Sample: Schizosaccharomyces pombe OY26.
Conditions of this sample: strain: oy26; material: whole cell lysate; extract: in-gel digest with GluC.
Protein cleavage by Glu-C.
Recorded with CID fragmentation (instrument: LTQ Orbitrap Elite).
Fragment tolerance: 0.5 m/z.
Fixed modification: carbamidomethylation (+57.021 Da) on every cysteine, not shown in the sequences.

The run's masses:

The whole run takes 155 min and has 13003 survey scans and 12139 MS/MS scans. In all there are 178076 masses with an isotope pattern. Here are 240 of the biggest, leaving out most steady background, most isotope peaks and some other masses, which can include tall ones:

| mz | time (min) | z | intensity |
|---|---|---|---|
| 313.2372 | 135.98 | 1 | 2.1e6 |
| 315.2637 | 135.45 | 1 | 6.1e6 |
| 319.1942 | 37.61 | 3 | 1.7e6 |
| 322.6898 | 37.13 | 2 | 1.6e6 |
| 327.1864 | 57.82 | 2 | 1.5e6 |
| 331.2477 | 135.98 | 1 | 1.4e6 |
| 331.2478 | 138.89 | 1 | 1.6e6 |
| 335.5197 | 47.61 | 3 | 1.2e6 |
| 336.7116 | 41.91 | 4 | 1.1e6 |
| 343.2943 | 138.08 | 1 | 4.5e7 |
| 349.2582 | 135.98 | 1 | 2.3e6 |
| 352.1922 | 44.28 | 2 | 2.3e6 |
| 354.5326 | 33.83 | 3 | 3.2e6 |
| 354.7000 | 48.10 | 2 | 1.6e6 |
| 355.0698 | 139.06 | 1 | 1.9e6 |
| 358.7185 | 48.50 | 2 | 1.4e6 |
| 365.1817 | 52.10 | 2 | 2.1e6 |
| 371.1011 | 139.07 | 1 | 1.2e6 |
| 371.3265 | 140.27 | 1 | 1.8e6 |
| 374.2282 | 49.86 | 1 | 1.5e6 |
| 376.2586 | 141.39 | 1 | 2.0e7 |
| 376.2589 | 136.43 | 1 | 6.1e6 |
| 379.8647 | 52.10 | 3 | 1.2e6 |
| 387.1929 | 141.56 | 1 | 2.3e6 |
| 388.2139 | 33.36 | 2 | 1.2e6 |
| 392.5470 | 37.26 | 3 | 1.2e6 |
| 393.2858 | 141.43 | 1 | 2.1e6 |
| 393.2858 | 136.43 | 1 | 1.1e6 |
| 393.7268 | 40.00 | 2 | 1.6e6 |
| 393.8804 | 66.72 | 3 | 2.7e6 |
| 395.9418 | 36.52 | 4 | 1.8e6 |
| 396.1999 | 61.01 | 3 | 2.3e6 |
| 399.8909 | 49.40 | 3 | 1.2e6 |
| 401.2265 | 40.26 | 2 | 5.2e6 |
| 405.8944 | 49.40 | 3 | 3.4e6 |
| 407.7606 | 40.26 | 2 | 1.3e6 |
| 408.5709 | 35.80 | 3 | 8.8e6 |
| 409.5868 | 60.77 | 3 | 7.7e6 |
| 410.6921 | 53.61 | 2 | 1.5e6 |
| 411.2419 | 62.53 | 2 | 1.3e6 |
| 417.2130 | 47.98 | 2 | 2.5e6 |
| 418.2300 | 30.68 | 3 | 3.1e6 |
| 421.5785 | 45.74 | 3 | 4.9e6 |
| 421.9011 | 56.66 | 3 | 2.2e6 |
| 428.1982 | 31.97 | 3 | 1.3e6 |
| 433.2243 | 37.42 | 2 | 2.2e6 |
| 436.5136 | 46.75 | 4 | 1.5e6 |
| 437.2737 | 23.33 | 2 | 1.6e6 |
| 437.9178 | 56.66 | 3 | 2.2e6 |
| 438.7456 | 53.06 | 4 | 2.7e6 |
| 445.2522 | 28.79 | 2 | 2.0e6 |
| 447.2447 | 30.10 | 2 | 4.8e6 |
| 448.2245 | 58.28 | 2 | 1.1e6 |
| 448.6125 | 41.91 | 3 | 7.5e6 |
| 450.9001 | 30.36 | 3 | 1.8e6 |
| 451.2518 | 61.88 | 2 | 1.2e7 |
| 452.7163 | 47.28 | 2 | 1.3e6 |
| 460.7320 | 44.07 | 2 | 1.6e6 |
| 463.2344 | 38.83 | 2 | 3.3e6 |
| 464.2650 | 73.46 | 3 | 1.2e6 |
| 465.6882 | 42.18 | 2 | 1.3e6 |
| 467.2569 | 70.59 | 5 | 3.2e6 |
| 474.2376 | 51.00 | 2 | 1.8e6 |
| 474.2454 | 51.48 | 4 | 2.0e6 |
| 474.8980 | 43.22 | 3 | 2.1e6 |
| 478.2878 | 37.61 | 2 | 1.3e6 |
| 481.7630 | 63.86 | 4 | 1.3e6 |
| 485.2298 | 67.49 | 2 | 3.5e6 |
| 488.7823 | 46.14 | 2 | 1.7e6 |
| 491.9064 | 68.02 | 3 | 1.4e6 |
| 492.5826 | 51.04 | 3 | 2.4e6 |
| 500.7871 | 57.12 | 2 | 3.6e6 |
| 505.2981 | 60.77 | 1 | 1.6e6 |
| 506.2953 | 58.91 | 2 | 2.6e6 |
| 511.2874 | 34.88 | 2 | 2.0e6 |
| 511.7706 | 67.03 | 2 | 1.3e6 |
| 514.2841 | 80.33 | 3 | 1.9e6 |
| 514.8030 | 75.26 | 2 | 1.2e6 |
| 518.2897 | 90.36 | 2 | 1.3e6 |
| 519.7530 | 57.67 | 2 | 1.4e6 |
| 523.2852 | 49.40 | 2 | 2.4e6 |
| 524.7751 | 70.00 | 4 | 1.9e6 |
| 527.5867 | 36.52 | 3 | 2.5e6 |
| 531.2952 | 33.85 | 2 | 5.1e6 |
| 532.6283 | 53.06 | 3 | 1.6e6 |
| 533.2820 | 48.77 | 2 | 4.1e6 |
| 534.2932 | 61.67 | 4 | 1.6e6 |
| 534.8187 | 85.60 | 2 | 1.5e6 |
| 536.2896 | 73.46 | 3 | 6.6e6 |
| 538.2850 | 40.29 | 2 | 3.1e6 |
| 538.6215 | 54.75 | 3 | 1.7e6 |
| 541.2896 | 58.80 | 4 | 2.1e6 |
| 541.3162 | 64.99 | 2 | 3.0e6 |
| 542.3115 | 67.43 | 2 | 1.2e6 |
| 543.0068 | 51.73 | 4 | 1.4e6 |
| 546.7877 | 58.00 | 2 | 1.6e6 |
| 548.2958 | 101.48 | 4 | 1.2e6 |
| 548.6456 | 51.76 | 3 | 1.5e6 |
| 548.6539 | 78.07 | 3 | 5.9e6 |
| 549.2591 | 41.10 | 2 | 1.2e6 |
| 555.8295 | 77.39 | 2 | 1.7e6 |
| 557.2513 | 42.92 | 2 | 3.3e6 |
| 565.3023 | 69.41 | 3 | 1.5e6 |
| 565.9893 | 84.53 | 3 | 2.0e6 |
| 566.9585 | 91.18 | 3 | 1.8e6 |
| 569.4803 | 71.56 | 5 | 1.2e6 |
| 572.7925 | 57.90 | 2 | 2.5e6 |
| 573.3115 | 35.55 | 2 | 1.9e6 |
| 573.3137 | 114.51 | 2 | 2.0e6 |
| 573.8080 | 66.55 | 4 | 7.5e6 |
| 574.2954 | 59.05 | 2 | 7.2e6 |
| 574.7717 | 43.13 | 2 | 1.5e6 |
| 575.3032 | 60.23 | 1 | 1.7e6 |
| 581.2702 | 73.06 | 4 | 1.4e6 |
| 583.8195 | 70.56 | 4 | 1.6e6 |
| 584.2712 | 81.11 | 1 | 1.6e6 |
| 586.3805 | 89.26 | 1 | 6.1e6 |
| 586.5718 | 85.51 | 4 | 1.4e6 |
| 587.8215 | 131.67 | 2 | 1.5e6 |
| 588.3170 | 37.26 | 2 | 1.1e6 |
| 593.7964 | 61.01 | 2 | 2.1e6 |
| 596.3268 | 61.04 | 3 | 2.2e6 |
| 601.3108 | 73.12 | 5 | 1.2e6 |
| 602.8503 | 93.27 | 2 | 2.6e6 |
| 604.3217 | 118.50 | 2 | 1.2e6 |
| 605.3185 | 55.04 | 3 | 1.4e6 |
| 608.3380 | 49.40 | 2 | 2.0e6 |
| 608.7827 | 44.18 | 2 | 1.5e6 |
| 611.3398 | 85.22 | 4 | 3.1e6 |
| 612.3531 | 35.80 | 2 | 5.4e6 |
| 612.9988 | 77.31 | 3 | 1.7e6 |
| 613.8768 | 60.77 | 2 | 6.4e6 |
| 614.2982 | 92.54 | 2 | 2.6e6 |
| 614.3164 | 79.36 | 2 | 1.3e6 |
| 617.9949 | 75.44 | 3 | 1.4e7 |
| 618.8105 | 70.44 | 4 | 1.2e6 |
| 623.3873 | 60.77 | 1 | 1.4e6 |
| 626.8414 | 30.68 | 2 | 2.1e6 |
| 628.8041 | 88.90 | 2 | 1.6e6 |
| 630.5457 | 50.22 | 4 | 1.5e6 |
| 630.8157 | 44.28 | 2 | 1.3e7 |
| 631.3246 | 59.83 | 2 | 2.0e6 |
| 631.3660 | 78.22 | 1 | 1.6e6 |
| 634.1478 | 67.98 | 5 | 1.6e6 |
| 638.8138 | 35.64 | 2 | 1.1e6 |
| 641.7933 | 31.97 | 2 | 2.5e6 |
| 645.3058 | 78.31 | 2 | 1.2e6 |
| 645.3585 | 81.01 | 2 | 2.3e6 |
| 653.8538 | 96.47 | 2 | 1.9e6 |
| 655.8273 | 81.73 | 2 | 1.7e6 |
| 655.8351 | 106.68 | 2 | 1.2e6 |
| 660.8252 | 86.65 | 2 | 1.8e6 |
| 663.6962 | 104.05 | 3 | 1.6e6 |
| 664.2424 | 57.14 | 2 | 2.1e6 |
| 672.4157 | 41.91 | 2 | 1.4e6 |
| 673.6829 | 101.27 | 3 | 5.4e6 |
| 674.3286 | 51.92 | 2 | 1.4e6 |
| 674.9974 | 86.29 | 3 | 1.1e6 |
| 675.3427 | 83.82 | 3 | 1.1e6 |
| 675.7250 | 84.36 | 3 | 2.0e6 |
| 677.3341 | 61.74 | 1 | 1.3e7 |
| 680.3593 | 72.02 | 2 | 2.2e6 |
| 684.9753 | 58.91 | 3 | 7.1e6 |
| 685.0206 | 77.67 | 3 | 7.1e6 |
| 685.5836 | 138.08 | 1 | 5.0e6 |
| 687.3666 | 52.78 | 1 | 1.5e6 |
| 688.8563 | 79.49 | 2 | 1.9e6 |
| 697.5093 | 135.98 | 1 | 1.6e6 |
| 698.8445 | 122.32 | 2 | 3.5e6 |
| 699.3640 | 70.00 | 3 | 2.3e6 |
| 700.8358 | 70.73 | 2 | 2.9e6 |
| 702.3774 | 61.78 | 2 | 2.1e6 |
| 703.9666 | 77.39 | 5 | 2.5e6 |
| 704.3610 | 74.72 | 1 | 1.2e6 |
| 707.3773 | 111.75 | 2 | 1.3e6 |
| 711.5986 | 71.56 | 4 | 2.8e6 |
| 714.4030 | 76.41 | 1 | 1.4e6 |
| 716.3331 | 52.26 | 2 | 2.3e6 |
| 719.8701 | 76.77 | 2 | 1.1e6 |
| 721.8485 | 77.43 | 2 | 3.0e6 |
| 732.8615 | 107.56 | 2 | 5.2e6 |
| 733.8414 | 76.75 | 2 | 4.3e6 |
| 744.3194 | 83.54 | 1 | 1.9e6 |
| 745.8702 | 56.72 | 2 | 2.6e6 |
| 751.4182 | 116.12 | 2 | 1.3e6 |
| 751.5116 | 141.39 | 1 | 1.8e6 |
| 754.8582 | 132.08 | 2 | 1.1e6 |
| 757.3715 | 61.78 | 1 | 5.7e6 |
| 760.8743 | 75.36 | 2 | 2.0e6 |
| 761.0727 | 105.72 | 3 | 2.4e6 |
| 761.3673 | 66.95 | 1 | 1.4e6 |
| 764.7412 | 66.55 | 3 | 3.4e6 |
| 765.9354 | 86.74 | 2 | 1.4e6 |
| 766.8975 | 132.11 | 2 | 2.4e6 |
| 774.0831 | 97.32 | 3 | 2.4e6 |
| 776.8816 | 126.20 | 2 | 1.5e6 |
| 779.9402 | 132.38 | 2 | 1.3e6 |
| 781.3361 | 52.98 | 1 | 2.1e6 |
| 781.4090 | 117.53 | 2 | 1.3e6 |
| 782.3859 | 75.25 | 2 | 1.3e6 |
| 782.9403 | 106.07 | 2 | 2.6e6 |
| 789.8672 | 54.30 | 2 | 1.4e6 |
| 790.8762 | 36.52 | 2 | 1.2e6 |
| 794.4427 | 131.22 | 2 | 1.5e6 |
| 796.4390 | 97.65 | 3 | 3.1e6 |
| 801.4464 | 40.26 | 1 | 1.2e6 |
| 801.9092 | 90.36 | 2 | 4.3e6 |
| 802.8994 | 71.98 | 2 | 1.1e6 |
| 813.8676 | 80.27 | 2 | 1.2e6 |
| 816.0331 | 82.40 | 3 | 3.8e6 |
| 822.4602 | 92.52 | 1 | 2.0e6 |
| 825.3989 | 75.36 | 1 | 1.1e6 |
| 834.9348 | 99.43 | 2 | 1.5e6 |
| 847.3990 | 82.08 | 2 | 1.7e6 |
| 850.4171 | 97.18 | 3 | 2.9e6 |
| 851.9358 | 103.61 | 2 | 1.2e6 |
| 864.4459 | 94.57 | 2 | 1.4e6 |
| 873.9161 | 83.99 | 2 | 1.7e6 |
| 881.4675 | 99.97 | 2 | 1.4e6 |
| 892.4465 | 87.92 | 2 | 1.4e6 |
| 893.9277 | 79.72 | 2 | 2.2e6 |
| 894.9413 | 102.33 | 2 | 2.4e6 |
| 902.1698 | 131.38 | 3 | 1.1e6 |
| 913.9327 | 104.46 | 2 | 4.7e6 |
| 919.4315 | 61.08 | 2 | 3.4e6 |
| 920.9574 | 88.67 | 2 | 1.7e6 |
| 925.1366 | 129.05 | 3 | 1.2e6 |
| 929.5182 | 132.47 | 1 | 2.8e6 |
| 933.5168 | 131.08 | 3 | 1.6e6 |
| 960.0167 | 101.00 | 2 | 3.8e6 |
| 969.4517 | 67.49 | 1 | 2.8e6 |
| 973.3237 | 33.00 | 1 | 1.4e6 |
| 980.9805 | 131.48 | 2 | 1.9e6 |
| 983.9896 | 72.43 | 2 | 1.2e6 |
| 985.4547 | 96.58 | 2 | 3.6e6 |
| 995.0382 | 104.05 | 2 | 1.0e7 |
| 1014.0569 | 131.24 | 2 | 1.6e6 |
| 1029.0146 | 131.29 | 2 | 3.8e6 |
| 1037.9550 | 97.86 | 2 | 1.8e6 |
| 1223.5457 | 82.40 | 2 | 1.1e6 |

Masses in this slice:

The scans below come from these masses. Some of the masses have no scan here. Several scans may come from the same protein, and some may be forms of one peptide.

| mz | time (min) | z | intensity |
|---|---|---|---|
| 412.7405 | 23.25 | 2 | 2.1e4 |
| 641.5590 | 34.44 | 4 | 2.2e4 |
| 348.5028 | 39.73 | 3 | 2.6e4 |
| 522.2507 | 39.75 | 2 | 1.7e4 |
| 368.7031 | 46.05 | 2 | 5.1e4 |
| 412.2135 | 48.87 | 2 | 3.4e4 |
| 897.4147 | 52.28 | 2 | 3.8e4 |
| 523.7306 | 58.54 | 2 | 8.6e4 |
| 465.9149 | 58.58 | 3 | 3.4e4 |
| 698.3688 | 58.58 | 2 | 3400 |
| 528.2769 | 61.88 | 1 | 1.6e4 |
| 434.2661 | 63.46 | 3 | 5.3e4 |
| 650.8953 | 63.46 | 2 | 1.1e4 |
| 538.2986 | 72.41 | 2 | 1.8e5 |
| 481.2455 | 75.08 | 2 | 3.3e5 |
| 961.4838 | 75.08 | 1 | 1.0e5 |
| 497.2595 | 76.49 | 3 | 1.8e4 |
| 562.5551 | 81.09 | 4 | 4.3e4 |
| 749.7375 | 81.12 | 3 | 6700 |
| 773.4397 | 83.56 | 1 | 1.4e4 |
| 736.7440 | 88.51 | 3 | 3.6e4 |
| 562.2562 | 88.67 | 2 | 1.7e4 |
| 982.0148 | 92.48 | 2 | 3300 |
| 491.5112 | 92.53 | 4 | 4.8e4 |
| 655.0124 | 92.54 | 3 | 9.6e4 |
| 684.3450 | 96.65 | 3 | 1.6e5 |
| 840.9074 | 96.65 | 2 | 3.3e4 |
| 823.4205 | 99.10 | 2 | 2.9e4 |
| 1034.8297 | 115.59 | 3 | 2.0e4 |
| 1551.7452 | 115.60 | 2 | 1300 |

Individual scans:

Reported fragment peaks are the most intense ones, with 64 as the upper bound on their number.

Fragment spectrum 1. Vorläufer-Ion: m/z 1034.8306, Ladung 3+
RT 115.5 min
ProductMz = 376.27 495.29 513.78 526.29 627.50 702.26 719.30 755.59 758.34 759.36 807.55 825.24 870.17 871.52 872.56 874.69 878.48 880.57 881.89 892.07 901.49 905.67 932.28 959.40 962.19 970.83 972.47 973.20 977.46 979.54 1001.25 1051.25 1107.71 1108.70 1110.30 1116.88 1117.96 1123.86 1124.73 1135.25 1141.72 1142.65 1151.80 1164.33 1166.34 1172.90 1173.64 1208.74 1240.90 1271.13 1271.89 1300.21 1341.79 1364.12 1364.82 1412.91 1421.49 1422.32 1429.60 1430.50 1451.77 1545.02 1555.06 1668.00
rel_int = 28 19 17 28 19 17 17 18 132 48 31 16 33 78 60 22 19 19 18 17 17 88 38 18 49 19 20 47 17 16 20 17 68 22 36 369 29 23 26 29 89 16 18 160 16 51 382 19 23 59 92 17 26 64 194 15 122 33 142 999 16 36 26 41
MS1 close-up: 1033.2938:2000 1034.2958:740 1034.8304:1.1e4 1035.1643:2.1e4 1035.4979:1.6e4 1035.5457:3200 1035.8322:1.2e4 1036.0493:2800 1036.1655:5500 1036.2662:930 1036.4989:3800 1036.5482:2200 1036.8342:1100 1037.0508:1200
Best hit: GMYTGQFVYCGKNAALTVGNVLPVGEMPE 90%
Fragment assignments: 376.27: y3; 758.34: y7; 871.52: y8; 1141.72: y11; 1240.90: y12; 1341.79: y13; 1110.30: y21^2; 932.28: b17^2; 1116.88: b21^2; 1271.13: b24^2; 1364.12: b26^2; 1429.60: b27^2; 1124.73: y11-17; 1001.25: b19-18^2; 1107.71: b21-18^2; 1164.33: b22-18^2; 759.36: y7+i; 1142.65: y11+i

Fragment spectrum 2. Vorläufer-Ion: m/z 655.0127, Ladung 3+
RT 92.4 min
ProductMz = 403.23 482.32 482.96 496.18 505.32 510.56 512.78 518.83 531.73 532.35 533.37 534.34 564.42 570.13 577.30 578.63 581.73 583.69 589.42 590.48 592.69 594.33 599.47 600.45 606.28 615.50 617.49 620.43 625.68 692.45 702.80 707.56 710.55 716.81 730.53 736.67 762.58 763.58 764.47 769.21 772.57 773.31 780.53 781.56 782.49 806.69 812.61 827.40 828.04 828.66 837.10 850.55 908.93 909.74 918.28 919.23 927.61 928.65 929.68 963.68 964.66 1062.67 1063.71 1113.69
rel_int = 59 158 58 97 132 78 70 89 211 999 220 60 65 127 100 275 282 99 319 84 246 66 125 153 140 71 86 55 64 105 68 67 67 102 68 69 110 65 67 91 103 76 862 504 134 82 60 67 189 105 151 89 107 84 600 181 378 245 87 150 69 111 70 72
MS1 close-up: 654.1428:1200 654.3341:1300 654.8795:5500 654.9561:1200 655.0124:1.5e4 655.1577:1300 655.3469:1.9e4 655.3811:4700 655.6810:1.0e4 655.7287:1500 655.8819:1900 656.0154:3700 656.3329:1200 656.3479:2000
Best hit: KYQSGKSAWFFTPLRF 99%
Fragment assignments: 532.35: y4; 780.53: y6; 927.61: y7; 1113.69: y8; 772.57: y13^2; 918.28: y15^2; 564.42: b5; 692.45: b6; 850.55: b8; 518.83: b9^2; 716.81: b12^2; 615.50: y5-18; 403.23: b3-17; 707.56: b12-18^2; 812.61: b14-18^2; 592.69: b10^2 or y9^2; 762.58: y6-18 or b7-17; 533.37: y4+i; 781.56: y6+i; 928.65: y7+i

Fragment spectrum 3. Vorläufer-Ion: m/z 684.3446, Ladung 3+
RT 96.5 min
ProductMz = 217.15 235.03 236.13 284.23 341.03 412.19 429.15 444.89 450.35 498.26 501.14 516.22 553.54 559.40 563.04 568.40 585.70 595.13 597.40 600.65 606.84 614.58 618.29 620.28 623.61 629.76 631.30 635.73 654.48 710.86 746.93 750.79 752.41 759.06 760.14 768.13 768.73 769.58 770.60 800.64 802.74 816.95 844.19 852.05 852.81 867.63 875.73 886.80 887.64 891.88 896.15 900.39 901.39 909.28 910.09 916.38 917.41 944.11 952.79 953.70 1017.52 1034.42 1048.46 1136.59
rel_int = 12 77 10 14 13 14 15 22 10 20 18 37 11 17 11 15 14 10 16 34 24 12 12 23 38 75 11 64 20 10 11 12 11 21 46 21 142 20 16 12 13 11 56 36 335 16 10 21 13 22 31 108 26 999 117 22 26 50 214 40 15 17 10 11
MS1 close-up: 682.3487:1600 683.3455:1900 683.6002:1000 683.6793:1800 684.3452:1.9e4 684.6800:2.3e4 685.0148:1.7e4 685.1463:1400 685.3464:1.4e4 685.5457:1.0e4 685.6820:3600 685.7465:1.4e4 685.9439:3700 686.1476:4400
Best hit: no confident match

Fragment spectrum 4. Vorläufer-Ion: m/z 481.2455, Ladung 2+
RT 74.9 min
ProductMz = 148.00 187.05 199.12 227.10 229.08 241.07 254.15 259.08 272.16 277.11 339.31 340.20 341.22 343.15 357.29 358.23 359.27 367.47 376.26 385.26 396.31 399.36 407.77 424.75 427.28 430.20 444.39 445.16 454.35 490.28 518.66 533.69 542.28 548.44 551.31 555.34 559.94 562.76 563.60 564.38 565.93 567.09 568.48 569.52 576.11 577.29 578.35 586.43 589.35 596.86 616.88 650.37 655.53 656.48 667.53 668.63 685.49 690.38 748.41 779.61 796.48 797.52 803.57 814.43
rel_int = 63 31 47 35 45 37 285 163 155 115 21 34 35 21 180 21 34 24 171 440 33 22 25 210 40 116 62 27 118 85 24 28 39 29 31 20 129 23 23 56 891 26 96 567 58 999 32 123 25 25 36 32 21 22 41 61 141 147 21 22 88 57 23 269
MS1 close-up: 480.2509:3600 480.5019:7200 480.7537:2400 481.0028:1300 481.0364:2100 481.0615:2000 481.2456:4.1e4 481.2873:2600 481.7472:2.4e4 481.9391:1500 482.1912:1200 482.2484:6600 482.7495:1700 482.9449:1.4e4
Best hit: GTIISNVEE 99%
Fragment assignments: 148.00: y1; 277.11: y2; 376.26: y3; 490.28: y4; 577.29: y5; 690.38: y6; 272.16: b3; 385.26: b4; 586.43: b6; 685.49: b7; 814.43: b8; 259.08: y2-18; 254.15: b3-18; 454.35: b5-18; 796.48: b8-18; 357.29: a4; 578.35: y5+i

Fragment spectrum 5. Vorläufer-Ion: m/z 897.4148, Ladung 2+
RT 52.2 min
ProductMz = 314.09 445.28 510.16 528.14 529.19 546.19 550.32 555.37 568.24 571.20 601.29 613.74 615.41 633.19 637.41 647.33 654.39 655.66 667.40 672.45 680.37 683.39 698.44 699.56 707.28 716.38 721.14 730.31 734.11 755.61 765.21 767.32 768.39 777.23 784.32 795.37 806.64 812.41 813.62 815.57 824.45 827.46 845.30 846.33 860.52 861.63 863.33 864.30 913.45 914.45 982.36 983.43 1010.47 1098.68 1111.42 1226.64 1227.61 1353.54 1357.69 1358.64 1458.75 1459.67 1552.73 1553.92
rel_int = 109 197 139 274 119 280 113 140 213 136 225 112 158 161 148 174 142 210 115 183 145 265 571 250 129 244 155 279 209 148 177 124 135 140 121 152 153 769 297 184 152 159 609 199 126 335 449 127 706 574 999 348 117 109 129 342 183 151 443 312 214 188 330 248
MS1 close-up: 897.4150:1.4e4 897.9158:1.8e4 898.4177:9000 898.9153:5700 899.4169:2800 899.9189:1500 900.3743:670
Best hit: LQAKNQETPSEMTSTE 99%
Fragment assignments: 568.24: y5; 784.32: y7; 982.36: y9; 1111.42: y10; 1353.54: y12; 1552.73: y14; 555.37: b5; 683.39: b6; 812.41: b7; 913.45: b8; 1010.47: b9; 1226.64: b11; 1357.69: b12; 1458.75: b13; 550.32: y5-18; 795.37: b7-17; 983.43: y9+i; 1227.61: b11+i; 1358.64: b12+i; 1459.67: b13+i; 1553.92: y14+i

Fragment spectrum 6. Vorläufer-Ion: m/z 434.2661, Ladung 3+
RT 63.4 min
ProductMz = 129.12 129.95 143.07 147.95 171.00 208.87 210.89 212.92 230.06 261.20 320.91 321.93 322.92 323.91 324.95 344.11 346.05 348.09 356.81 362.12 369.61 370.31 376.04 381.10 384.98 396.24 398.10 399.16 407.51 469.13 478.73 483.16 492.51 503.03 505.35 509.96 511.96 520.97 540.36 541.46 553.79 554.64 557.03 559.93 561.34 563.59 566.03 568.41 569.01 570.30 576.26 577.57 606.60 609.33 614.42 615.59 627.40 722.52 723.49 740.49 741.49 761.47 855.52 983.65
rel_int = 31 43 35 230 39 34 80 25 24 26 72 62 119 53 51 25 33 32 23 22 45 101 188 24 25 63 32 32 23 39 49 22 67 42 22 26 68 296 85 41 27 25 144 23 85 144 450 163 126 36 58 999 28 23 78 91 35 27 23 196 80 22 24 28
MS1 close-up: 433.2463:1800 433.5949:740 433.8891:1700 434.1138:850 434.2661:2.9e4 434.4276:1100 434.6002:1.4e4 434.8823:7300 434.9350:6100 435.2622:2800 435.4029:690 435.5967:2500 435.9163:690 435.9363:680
Best hit: AVKLQSIKTAIE 99%
Fragment assignments: 147.95: y1; 261.20: y2; 561.34: y5; 761.47: y7; 566.03: y10^2; 615.59: y11^2; 171.00: b2; 540.36: b5; 627.40: b6; 740.49: b7; 520.97: b10^2; 577.57: b11^2; 557.03: y10-18^2; 568.41: b11-18^2; 143.07: a2; 541.46: b5+i; 741.49: b7+i

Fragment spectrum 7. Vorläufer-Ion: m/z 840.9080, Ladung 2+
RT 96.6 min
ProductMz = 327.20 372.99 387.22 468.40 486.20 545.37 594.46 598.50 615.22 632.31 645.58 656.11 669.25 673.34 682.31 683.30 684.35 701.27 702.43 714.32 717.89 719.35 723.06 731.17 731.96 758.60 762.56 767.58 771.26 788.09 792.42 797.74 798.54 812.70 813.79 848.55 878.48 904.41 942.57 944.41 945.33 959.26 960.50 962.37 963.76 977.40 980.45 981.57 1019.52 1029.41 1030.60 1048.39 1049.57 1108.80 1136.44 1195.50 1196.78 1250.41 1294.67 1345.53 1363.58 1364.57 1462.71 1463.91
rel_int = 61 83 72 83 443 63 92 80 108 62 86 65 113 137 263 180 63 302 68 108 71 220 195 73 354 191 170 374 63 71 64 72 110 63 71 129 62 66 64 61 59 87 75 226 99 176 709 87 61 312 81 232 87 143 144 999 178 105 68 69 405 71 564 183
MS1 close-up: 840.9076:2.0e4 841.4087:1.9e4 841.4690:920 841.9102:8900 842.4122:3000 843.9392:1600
Best hit: LSDAVSQFNSSGGLVAE 99%
Fragment assignments: 632.31: y7; 719.35: y8; 980.45: y10; 1195.50: y12; 1294.67: y13; 387.22: b4; 486.20: b5; 701.27: b7; 962.37: b9; 1136.44: b11; 1250.41: b13; 1363.58: b14; 1462.71: b15; 615.22: y7-17; 944.41: b9-18; 1345.53: b14-18; 673.34: a7; 702.43: b7+i; 981.57: y10+i; 1364.57: b14+i; 1463.91: b15+i

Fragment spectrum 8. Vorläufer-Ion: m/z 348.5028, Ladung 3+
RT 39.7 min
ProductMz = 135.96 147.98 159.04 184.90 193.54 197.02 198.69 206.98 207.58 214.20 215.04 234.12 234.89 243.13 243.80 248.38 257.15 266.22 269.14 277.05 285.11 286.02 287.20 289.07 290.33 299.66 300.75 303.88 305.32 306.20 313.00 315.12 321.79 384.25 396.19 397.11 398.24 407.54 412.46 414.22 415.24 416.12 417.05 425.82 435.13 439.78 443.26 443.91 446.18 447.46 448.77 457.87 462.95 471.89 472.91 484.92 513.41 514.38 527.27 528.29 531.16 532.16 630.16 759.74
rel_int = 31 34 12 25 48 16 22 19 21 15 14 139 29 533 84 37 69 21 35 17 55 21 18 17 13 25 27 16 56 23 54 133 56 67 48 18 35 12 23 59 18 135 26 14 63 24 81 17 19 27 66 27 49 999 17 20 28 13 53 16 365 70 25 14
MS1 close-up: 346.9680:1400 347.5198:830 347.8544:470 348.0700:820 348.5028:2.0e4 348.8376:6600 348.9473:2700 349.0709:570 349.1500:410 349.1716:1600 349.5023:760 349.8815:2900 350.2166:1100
Best hit: TGRVVDMHE 99%
Fragment assignments: 147.98: y1; 285.11: y2; 416.12: y3; 531.16: y4; 266.22: y4^2; 630.16: y5; 443.26: y7^2; 471.89: y8^2; 315.12: b3; 414.22: b4; 207.58: b4^2; 513.41: b5; 448.77: b8^2; 396.19: b4-18; 397.11: b4-18+i; 415.24: b4+i; 417.05: y3+i; 514.38: b5+i; 532.16: y4+i

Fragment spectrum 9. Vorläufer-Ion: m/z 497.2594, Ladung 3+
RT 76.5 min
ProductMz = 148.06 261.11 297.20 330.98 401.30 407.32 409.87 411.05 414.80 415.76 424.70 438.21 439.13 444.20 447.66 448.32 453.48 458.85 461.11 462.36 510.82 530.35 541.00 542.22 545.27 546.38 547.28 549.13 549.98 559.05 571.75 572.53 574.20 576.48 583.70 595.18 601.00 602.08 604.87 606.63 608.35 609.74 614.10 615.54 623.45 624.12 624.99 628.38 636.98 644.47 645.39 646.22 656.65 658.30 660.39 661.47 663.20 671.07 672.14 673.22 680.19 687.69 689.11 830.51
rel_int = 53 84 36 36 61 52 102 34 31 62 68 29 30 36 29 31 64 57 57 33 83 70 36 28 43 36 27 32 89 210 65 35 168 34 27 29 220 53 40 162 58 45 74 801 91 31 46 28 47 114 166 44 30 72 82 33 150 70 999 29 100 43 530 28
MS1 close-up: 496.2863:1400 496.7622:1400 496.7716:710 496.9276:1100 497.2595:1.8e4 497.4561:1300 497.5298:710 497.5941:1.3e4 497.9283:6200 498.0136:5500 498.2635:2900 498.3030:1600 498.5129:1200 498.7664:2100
Best hit: ISKDTDWNRILE 99%
Fragment assignments: 148.06: y1; 261.11: y2; 530.35: y4; 644.47: y5; 830.51: y6; 645.39: y10^2; 689.11: y11^2; 444.20: b4; 545.27: b5; 660.39: b6; 559.05: b9^2; 615.54: b10^2; 672.14: b11^2; 549.98: b9-18^2; 606.63: b10-18^2; 661.47: b6+i

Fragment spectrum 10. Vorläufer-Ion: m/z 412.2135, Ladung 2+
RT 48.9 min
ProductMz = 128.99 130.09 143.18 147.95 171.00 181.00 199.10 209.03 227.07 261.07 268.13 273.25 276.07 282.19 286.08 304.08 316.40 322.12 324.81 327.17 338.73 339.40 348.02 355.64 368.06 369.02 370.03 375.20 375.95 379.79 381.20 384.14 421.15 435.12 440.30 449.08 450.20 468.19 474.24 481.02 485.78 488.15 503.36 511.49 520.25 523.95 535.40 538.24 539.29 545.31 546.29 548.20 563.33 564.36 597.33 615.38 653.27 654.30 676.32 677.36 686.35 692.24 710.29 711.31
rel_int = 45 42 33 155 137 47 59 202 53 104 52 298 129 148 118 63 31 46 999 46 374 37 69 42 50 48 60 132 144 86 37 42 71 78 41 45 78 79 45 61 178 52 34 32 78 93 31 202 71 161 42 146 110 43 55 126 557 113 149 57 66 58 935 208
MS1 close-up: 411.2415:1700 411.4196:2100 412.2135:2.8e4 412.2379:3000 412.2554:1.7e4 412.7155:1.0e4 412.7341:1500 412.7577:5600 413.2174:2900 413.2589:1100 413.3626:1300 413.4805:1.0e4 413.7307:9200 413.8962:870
Best hit: IGDYVKE 95%
Fragment assignments: 147.95: y1; 276.07: y2; 375.20: y3; 538.24: y4; 653.27: y5; 710.29: y6; 171.00: b2; 286.08: b3; 449.08: b4; 548.20: b5; 676.32: b6; 338.73: b6^2; 692.24: y6-18; 268.13: b3-18; 421.15: a4; 539.29: y4+i; 654.30: y5+i; 677.36: b6+i; 711.31: y6+i

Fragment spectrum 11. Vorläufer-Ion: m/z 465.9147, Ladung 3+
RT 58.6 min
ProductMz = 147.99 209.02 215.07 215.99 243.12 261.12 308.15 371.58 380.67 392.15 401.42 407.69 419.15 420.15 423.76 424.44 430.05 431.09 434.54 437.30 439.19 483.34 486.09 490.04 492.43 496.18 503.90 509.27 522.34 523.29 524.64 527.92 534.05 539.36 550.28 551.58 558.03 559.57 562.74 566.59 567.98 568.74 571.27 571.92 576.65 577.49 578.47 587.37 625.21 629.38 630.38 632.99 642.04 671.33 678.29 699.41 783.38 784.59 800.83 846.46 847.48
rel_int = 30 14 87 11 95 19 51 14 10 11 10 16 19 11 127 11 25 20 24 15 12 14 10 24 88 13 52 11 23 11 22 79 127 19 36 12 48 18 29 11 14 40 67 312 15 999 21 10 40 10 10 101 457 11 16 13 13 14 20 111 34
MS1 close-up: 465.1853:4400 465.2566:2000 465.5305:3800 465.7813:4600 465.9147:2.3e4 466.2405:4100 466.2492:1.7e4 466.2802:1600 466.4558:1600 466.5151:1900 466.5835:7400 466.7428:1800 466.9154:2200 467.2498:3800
Best hit: IEVAHPAAKSMIE 99%
Fragment assignments: 147.99: y1; 846.46: y8; 423.76: y8^2; 492.43: y9^2; 527.92: y10^2; 577.49: y11^2; 642.04: y12^2; 243.12: b2; 550.28: b5; 632.99: y12-18^2; 215.07: a2; 522.34: a5; 847.48: y8+i

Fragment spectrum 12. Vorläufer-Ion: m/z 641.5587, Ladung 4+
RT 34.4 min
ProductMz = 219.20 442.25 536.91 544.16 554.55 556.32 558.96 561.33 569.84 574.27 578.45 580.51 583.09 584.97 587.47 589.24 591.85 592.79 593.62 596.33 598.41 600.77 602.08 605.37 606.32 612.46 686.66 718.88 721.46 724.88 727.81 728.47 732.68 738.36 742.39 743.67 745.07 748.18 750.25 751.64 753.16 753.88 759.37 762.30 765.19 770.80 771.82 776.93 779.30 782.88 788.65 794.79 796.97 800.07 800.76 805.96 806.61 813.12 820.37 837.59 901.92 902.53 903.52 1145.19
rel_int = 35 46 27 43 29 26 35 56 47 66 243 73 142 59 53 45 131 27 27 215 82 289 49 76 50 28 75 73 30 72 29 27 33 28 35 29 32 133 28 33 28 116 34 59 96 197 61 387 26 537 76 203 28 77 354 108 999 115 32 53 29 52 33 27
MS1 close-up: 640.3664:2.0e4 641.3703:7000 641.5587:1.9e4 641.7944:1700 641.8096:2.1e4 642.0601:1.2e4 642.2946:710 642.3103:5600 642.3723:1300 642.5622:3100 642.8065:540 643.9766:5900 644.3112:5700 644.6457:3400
Best hit: no confident match

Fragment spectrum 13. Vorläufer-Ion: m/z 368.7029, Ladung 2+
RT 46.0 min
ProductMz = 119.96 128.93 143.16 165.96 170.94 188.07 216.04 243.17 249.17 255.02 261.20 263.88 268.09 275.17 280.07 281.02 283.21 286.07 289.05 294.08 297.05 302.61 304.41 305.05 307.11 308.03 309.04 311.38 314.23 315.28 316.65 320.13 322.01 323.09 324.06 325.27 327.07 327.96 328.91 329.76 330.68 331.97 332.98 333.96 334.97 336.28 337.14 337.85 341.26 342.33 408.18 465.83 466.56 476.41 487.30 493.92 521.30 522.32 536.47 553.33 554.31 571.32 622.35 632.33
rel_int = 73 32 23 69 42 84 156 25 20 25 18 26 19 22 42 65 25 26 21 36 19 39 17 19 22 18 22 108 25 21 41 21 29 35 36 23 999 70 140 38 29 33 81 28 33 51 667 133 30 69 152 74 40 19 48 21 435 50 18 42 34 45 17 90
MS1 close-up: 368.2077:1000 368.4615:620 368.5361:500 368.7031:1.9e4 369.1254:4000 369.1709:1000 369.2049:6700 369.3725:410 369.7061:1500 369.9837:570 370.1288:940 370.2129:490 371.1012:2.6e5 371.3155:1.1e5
Best hit: no peptide assigned

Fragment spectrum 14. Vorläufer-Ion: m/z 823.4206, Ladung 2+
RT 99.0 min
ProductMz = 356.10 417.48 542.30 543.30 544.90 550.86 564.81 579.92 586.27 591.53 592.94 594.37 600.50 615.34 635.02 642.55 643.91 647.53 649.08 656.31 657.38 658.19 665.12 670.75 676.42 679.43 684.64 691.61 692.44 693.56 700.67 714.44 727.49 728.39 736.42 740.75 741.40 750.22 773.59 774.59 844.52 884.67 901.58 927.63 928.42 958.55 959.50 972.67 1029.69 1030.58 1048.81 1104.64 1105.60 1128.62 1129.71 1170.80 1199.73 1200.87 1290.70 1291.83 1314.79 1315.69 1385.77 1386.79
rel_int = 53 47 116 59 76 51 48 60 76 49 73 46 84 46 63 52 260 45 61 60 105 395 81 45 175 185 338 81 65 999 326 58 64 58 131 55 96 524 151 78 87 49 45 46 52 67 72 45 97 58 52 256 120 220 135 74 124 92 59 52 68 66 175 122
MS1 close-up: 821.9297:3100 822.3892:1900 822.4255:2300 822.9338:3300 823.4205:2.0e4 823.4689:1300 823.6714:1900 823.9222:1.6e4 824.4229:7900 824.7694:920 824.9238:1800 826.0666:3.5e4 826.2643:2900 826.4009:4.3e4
Best hit: GVAQWPYRAVADAIE 99%
Fragment assignments: 844.52: y8; 1104.64: y10; 1290.70: y11; 542.30: b5; 958.55: b8; 1029.69: b9; 1128.62: b10; 1199.73: b11; 600.50: b11^2; 1314.79: b12; 658.19: b12^2; 1385.77: b13; 693.56: b13^2; 750.22: b14^2; 736.42: y13-18^2; 684.64: b13-18^2; 1030.58: b9+i; 1105.60: y10+i; 1129.71: b10+i; 1200.87: b11+i; 1291.83: y11+i; 1315.69: b12+i; 1386.79: b13+i

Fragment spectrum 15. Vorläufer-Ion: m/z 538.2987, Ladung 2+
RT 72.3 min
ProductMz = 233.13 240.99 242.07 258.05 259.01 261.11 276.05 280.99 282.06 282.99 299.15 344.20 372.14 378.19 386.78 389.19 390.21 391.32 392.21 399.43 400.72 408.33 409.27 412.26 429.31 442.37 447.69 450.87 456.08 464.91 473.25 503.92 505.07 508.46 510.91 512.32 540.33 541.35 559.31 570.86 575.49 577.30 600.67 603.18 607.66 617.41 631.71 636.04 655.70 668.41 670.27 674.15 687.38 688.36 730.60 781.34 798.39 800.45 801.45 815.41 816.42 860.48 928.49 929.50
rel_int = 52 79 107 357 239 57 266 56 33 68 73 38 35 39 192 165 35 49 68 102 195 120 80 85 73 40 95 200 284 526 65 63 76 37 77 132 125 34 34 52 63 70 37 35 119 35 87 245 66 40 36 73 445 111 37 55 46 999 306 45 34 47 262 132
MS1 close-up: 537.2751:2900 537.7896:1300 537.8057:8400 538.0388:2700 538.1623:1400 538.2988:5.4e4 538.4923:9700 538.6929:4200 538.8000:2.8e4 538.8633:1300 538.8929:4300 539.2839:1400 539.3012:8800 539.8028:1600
Best hit: AARLQFIQE 99%
Fragment assignments: 276.05: y2; 389.19: y3; 299.15: b3; 412.26: b4; 540.33: b5; 687.38: b6; 800.45: b7; 400.72: b7^2; 928.49: b8; 464.91: b8^2; 258.05: y2-18; 372.14: y3-17; 670.27: b6-17; 512.32: a5; 390.21: y3+i; 541.35: b5+i; 688.36: b6+i; 801.45: b7+i; 929.50: b8+i

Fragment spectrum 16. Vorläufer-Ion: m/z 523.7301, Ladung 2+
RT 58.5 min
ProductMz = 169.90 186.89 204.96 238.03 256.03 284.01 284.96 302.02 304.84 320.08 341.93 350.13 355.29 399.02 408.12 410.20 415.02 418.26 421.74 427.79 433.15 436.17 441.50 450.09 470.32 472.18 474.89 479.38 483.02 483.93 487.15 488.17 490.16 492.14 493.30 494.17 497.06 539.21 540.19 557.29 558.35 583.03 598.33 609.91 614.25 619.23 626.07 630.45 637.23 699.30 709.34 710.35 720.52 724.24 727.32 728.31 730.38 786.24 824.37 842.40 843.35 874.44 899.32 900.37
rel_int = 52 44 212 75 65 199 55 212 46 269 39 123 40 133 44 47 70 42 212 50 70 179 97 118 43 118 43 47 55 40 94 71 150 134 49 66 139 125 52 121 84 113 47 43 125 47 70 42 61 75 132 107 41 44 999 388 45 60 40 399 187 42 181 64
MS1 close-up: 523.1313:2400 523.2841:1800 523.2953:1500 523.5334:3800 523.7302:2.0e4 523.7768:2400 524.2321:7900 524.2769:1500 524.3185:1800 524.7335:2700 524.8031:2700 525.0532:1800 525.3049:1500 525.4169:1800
Best hit: GQHSFGIDGE 99%
Fragment assignments: 204.96: y2; 320.08: y3; 433.15: y4; 490.16: y5; 637.23: y6; 724.24: y7; 410.20: b4; 557.29: b5; 614.25: b6; 727.32: b7; 842.40: b8; 421.74: b8^2; 899.32: b9; 302.02: y3-18; 472.18: y5-18; 619.23: y6-18; 539.21: b5-18; 709.34: b7-18; 824.37: b8-18; 699.30: a7; 728.31: b7+i; 900.37: b9+i

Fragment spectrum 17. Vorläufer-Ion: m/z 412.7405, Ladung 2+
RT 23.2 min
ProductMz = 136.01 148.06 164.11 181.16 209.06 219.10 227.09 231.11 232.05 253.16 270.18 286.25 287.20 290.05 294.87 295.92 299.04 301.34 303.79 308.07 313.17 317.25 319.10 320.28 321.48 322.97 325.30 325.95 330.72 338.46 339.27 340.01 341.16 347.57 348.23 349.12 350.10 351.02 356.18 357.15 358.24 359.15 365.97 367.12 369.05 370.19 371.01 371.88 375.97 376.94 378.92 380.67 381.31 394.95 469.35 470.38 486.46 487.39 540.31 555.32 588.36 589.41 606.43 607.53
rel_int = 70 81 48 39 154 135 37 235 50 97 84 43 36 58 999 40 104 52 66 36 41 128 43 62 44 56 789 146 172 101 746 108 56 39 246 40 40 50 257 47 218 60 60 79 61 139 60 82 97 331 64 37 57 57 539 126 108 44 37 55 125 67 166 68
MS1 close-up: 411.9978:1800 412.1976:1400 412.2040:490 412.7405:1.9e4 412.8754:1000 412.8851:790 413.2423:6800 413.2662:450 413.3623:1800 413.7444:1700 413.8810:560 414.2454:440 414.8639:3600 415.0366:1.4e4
Best hit: LRAKHAE 99%
Fragment assignments: 148.06: y1; 219.10: y2; 356.18: y3; 555.32: y5; 270.18: b2; 469.35: b4; 606.43: b5; 339.27: b6^2; 253.16: b2-17; 588.36: b5-18; 313.17: a3; 357.15: y3+i; 470.38: b4+i; 607.53: b5+i

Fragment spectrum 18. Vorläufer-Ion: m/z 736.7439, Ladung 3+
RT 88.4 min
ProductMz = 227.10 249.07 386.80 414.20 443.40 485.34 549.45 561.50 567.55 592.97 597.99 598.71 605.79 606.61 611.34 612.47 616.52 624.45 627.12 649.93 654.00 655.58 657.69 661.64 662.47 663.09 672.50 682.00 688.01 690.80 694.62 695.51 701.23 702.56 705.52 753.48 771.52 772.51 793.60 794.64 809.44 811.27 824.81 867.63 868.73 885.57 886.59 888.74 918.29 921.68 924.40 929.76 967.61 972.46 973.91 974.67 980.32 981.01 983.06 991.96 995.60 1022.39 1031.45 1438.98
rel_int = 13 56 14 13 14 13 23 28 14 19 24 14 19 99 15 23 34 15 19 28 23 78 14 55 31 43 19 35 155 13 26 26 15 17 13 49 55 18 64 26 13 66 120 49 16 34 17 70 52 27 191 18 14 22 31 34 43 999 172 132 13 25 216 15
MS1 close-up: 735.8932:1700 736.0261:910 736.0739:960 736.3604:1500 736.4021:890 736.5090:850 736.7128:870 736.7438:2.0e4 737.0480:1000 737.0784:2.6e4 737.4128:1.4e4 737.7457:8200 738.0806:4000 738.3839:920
Best hit: IIPRTLVQNCGANPIKALTE 99%
Fragment assignments: 249.07: y2; 561.50: y5; 771.52: y7; 885.57: y8; 991.96: y18^2; 661.64: y18^3; 694.62: b6; 793.60: b7; 921.68: b8; 824.81: b15^2; 888.74: b16^2; 924.40: b17^2; 981.01: b18^2; 1031.45: b19^2; 688.01: b19^3; 753.48: y7-18; 867.63: y8-18; 772.51: y7+i; 794.64: b7+i; 868.73: y8-18+i; 886.59: y8+i

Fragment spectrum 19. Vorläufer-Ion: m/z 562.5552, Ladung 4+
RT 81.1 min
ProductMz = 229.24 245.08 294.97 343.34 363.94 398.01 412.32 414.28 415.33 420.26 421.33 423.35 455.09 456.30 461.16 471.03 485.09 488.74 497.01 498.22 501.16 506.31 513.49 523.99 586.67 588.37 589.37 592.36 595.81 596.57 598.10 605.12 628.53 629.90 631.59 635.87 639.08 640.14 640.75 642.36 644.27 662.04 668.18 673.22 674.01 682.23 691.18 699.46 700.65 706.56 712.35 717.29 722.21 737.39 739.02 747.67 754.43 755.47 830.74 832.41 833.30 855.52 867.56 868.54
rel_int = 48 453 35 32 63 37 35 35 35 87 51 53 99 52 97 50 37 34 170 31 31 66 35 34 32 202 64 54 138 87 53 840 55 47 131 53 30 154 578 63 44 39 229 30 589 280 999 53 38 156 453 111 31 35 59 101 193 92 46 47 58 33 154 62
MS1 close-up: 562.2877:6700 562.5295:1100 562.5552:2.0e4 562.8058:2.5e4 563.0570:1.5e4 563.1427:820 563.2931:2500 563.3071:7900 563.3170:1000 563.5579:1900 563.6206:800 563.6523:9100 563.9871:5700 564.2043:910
Best hit: LDNLKGLITADTFKEPTQRS 99%
Fragment assignments: 588.37: y5; 717.29: y6; 497.01: y8^2; 605.12: y10^2; 640.75: y11^2; 691.18: y12^2; 461.16: y12^3; 747.67: y13^2; 832.41: y15^2; 674.01: y18^3; 712.35: y19^3; 229.24: b2; 754.43: b7; 867.56: b8; 628.53: b12^2; 245.08: y2-17; 595.81: y10-18^2; 589.37: y5+i; 755.47: b7+i; 868.54: b8+i

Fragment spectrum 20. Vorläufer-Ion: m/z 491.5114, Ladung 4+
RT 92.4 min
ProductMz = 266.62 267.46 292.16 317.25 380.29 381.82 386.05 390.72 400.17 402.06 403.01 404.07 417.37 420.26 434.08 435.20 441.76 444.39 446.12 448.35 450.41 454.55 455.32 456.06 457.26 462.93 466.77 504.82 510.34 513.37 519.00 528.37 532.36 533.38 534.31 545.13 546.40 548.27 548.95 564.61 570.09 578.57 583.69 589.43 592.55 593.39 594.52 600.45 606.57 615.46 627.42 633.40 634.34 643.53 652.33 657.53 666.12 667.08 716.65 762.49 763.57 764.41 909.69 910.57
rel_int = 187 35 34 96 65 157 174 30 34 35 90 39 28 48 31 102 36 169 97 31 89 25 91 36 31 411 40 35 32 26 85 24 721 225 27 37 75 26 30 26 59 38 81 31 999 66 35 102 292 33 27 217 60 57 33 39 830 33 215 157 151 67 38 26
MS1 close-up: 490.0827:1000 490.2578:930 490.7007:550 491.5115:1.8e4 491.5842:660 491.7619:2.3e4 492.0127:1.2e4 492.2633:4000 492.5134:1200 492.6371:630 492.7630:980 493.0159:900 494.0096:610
The same neutral mass as scan 2, in a different charge state and at about the same time. Recurring here: that scan's b9^2, b12^2 and y4.
Best hit: KYQSGKSAWFFTPLRF 98%
Fragment assignments: 435.20: y3; 532.36: y4; 266.62: y4^2; 633.40: y5; 317.25: y5^2; 292.16: b2; 420.26: b3; 519.00: b9^2; 592.55: b10^2; 666.12: b11^2; 444.39: b11^3; 716.65: b12^2; 762.49: y6-18 or b7-17; 533.38: y4+i; 634.34: y5+i

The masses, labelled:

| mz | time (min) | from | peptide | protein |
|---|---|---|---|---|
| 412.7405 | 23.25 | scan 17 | LRAKHAE | cct3 |
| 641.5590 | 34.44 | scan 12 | not assigned | - |
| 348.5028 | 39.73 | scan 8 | TGRVVDMHE | cct3 |
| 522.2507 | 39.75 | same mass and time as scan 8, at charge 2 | TGRVVDMHE | cct3 |
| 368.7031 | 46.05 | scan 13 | not assigned | - |
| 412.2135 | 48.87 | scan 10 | IGDYVKE | SPCC663.15c |
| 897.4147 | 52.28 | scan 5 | LQAKNQETPSEMTSTE | SPCC663.15c |
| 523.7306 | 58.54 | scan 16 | GQHSFGIDGE | cct3 |
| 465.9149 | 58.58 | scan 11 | IEVAHPAAKSMIE | cct3 |
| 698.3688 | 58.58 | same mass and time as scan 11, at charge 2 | IEVAHPAAKSMIE | cct3 |
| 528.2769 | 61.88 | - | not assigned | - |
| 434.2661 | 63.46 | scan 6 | AVKLQSIKTAIE | cct3 |
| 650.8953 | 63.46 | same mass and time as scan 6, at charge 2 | AVKLQSIKTAIE | cct3 |
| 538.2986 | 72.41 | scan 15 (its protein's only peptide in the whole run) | AARLQFIQE | SPCPB16A4.05c (rests on one peptide) |
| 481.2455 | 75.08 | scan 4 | GTIISNVEE | rpl803 |
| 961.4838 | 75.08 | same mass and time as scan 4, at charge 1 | GTIISNVEE | rpl803 |
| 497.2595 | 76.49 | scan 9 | ISKDTDWNRILE | cct3 |
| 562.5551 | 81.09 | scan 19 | LDNLKGLITADTFKEPTQRS | rpl2701 |
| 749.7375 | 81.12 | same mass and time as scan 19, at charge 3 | LDNLKGLITADTFKEPTQRS | rpl2701 |
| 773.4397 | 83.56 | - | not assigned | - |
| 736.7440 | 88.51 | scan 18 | IIPRTLVQNCGANPIKALTE | cct3 |
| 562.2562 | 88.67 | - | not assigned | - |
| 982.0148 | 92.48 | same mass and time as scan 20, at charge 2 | KYQSGKSAWFFTPLRF | rpl2701 |
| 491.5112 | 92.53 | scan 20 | KYQSGKSAWFFTPLRF | rpl2701 |
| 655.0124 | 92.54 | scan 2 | KYQSGKSAWFFTPLRF | rpl2701 |
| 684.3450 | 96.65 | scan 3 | not assigned | - |
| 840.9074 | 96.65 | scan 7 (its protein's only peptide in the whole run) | LSDAVSQFNSSGGLVAE | ubp6 (rests on one peptide) |
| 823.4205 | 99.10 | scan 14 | GVAQWPYRAVADAIE | cct3 |
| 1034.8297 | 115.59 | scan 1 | GMYTGQFVYCGKNAALTVGNVLPVGEMPE | rpl803 |
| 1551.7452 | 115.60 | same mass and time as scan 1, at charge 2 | GMYTGQFVYCGKNAALTVGNVLPVGEMPE | rpl803 |

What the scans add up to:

- Scans 1 and 4: 2 peptides of Large ribosomal subunit protein uL2C (rpl803, P0CT72). These scans cover residues 80-117 of its 253 residues.
- Scans 2, 19 and 20: 2 peptides of Large ribosomal subunit protein eL27A (rpl2701, O14388). These scans cover residues 89-108 and 121-136 of its 136 residues.
- Scans 5 and 10: 2 peptides of Uncharacterized protein C663.15c (SPCC663.15c, O74521). These scans cover residues 584-590 and 663-678 of its 678 residues.
- Scans 6, 8, 9, 11, 14, 16, 17 and 18: 8 peptides of T-complex protein 1 subunit gamma (cct3, O74341). These scans cover residues 68-80, 256-267, 429-489 and 497-508 of its 528 residues.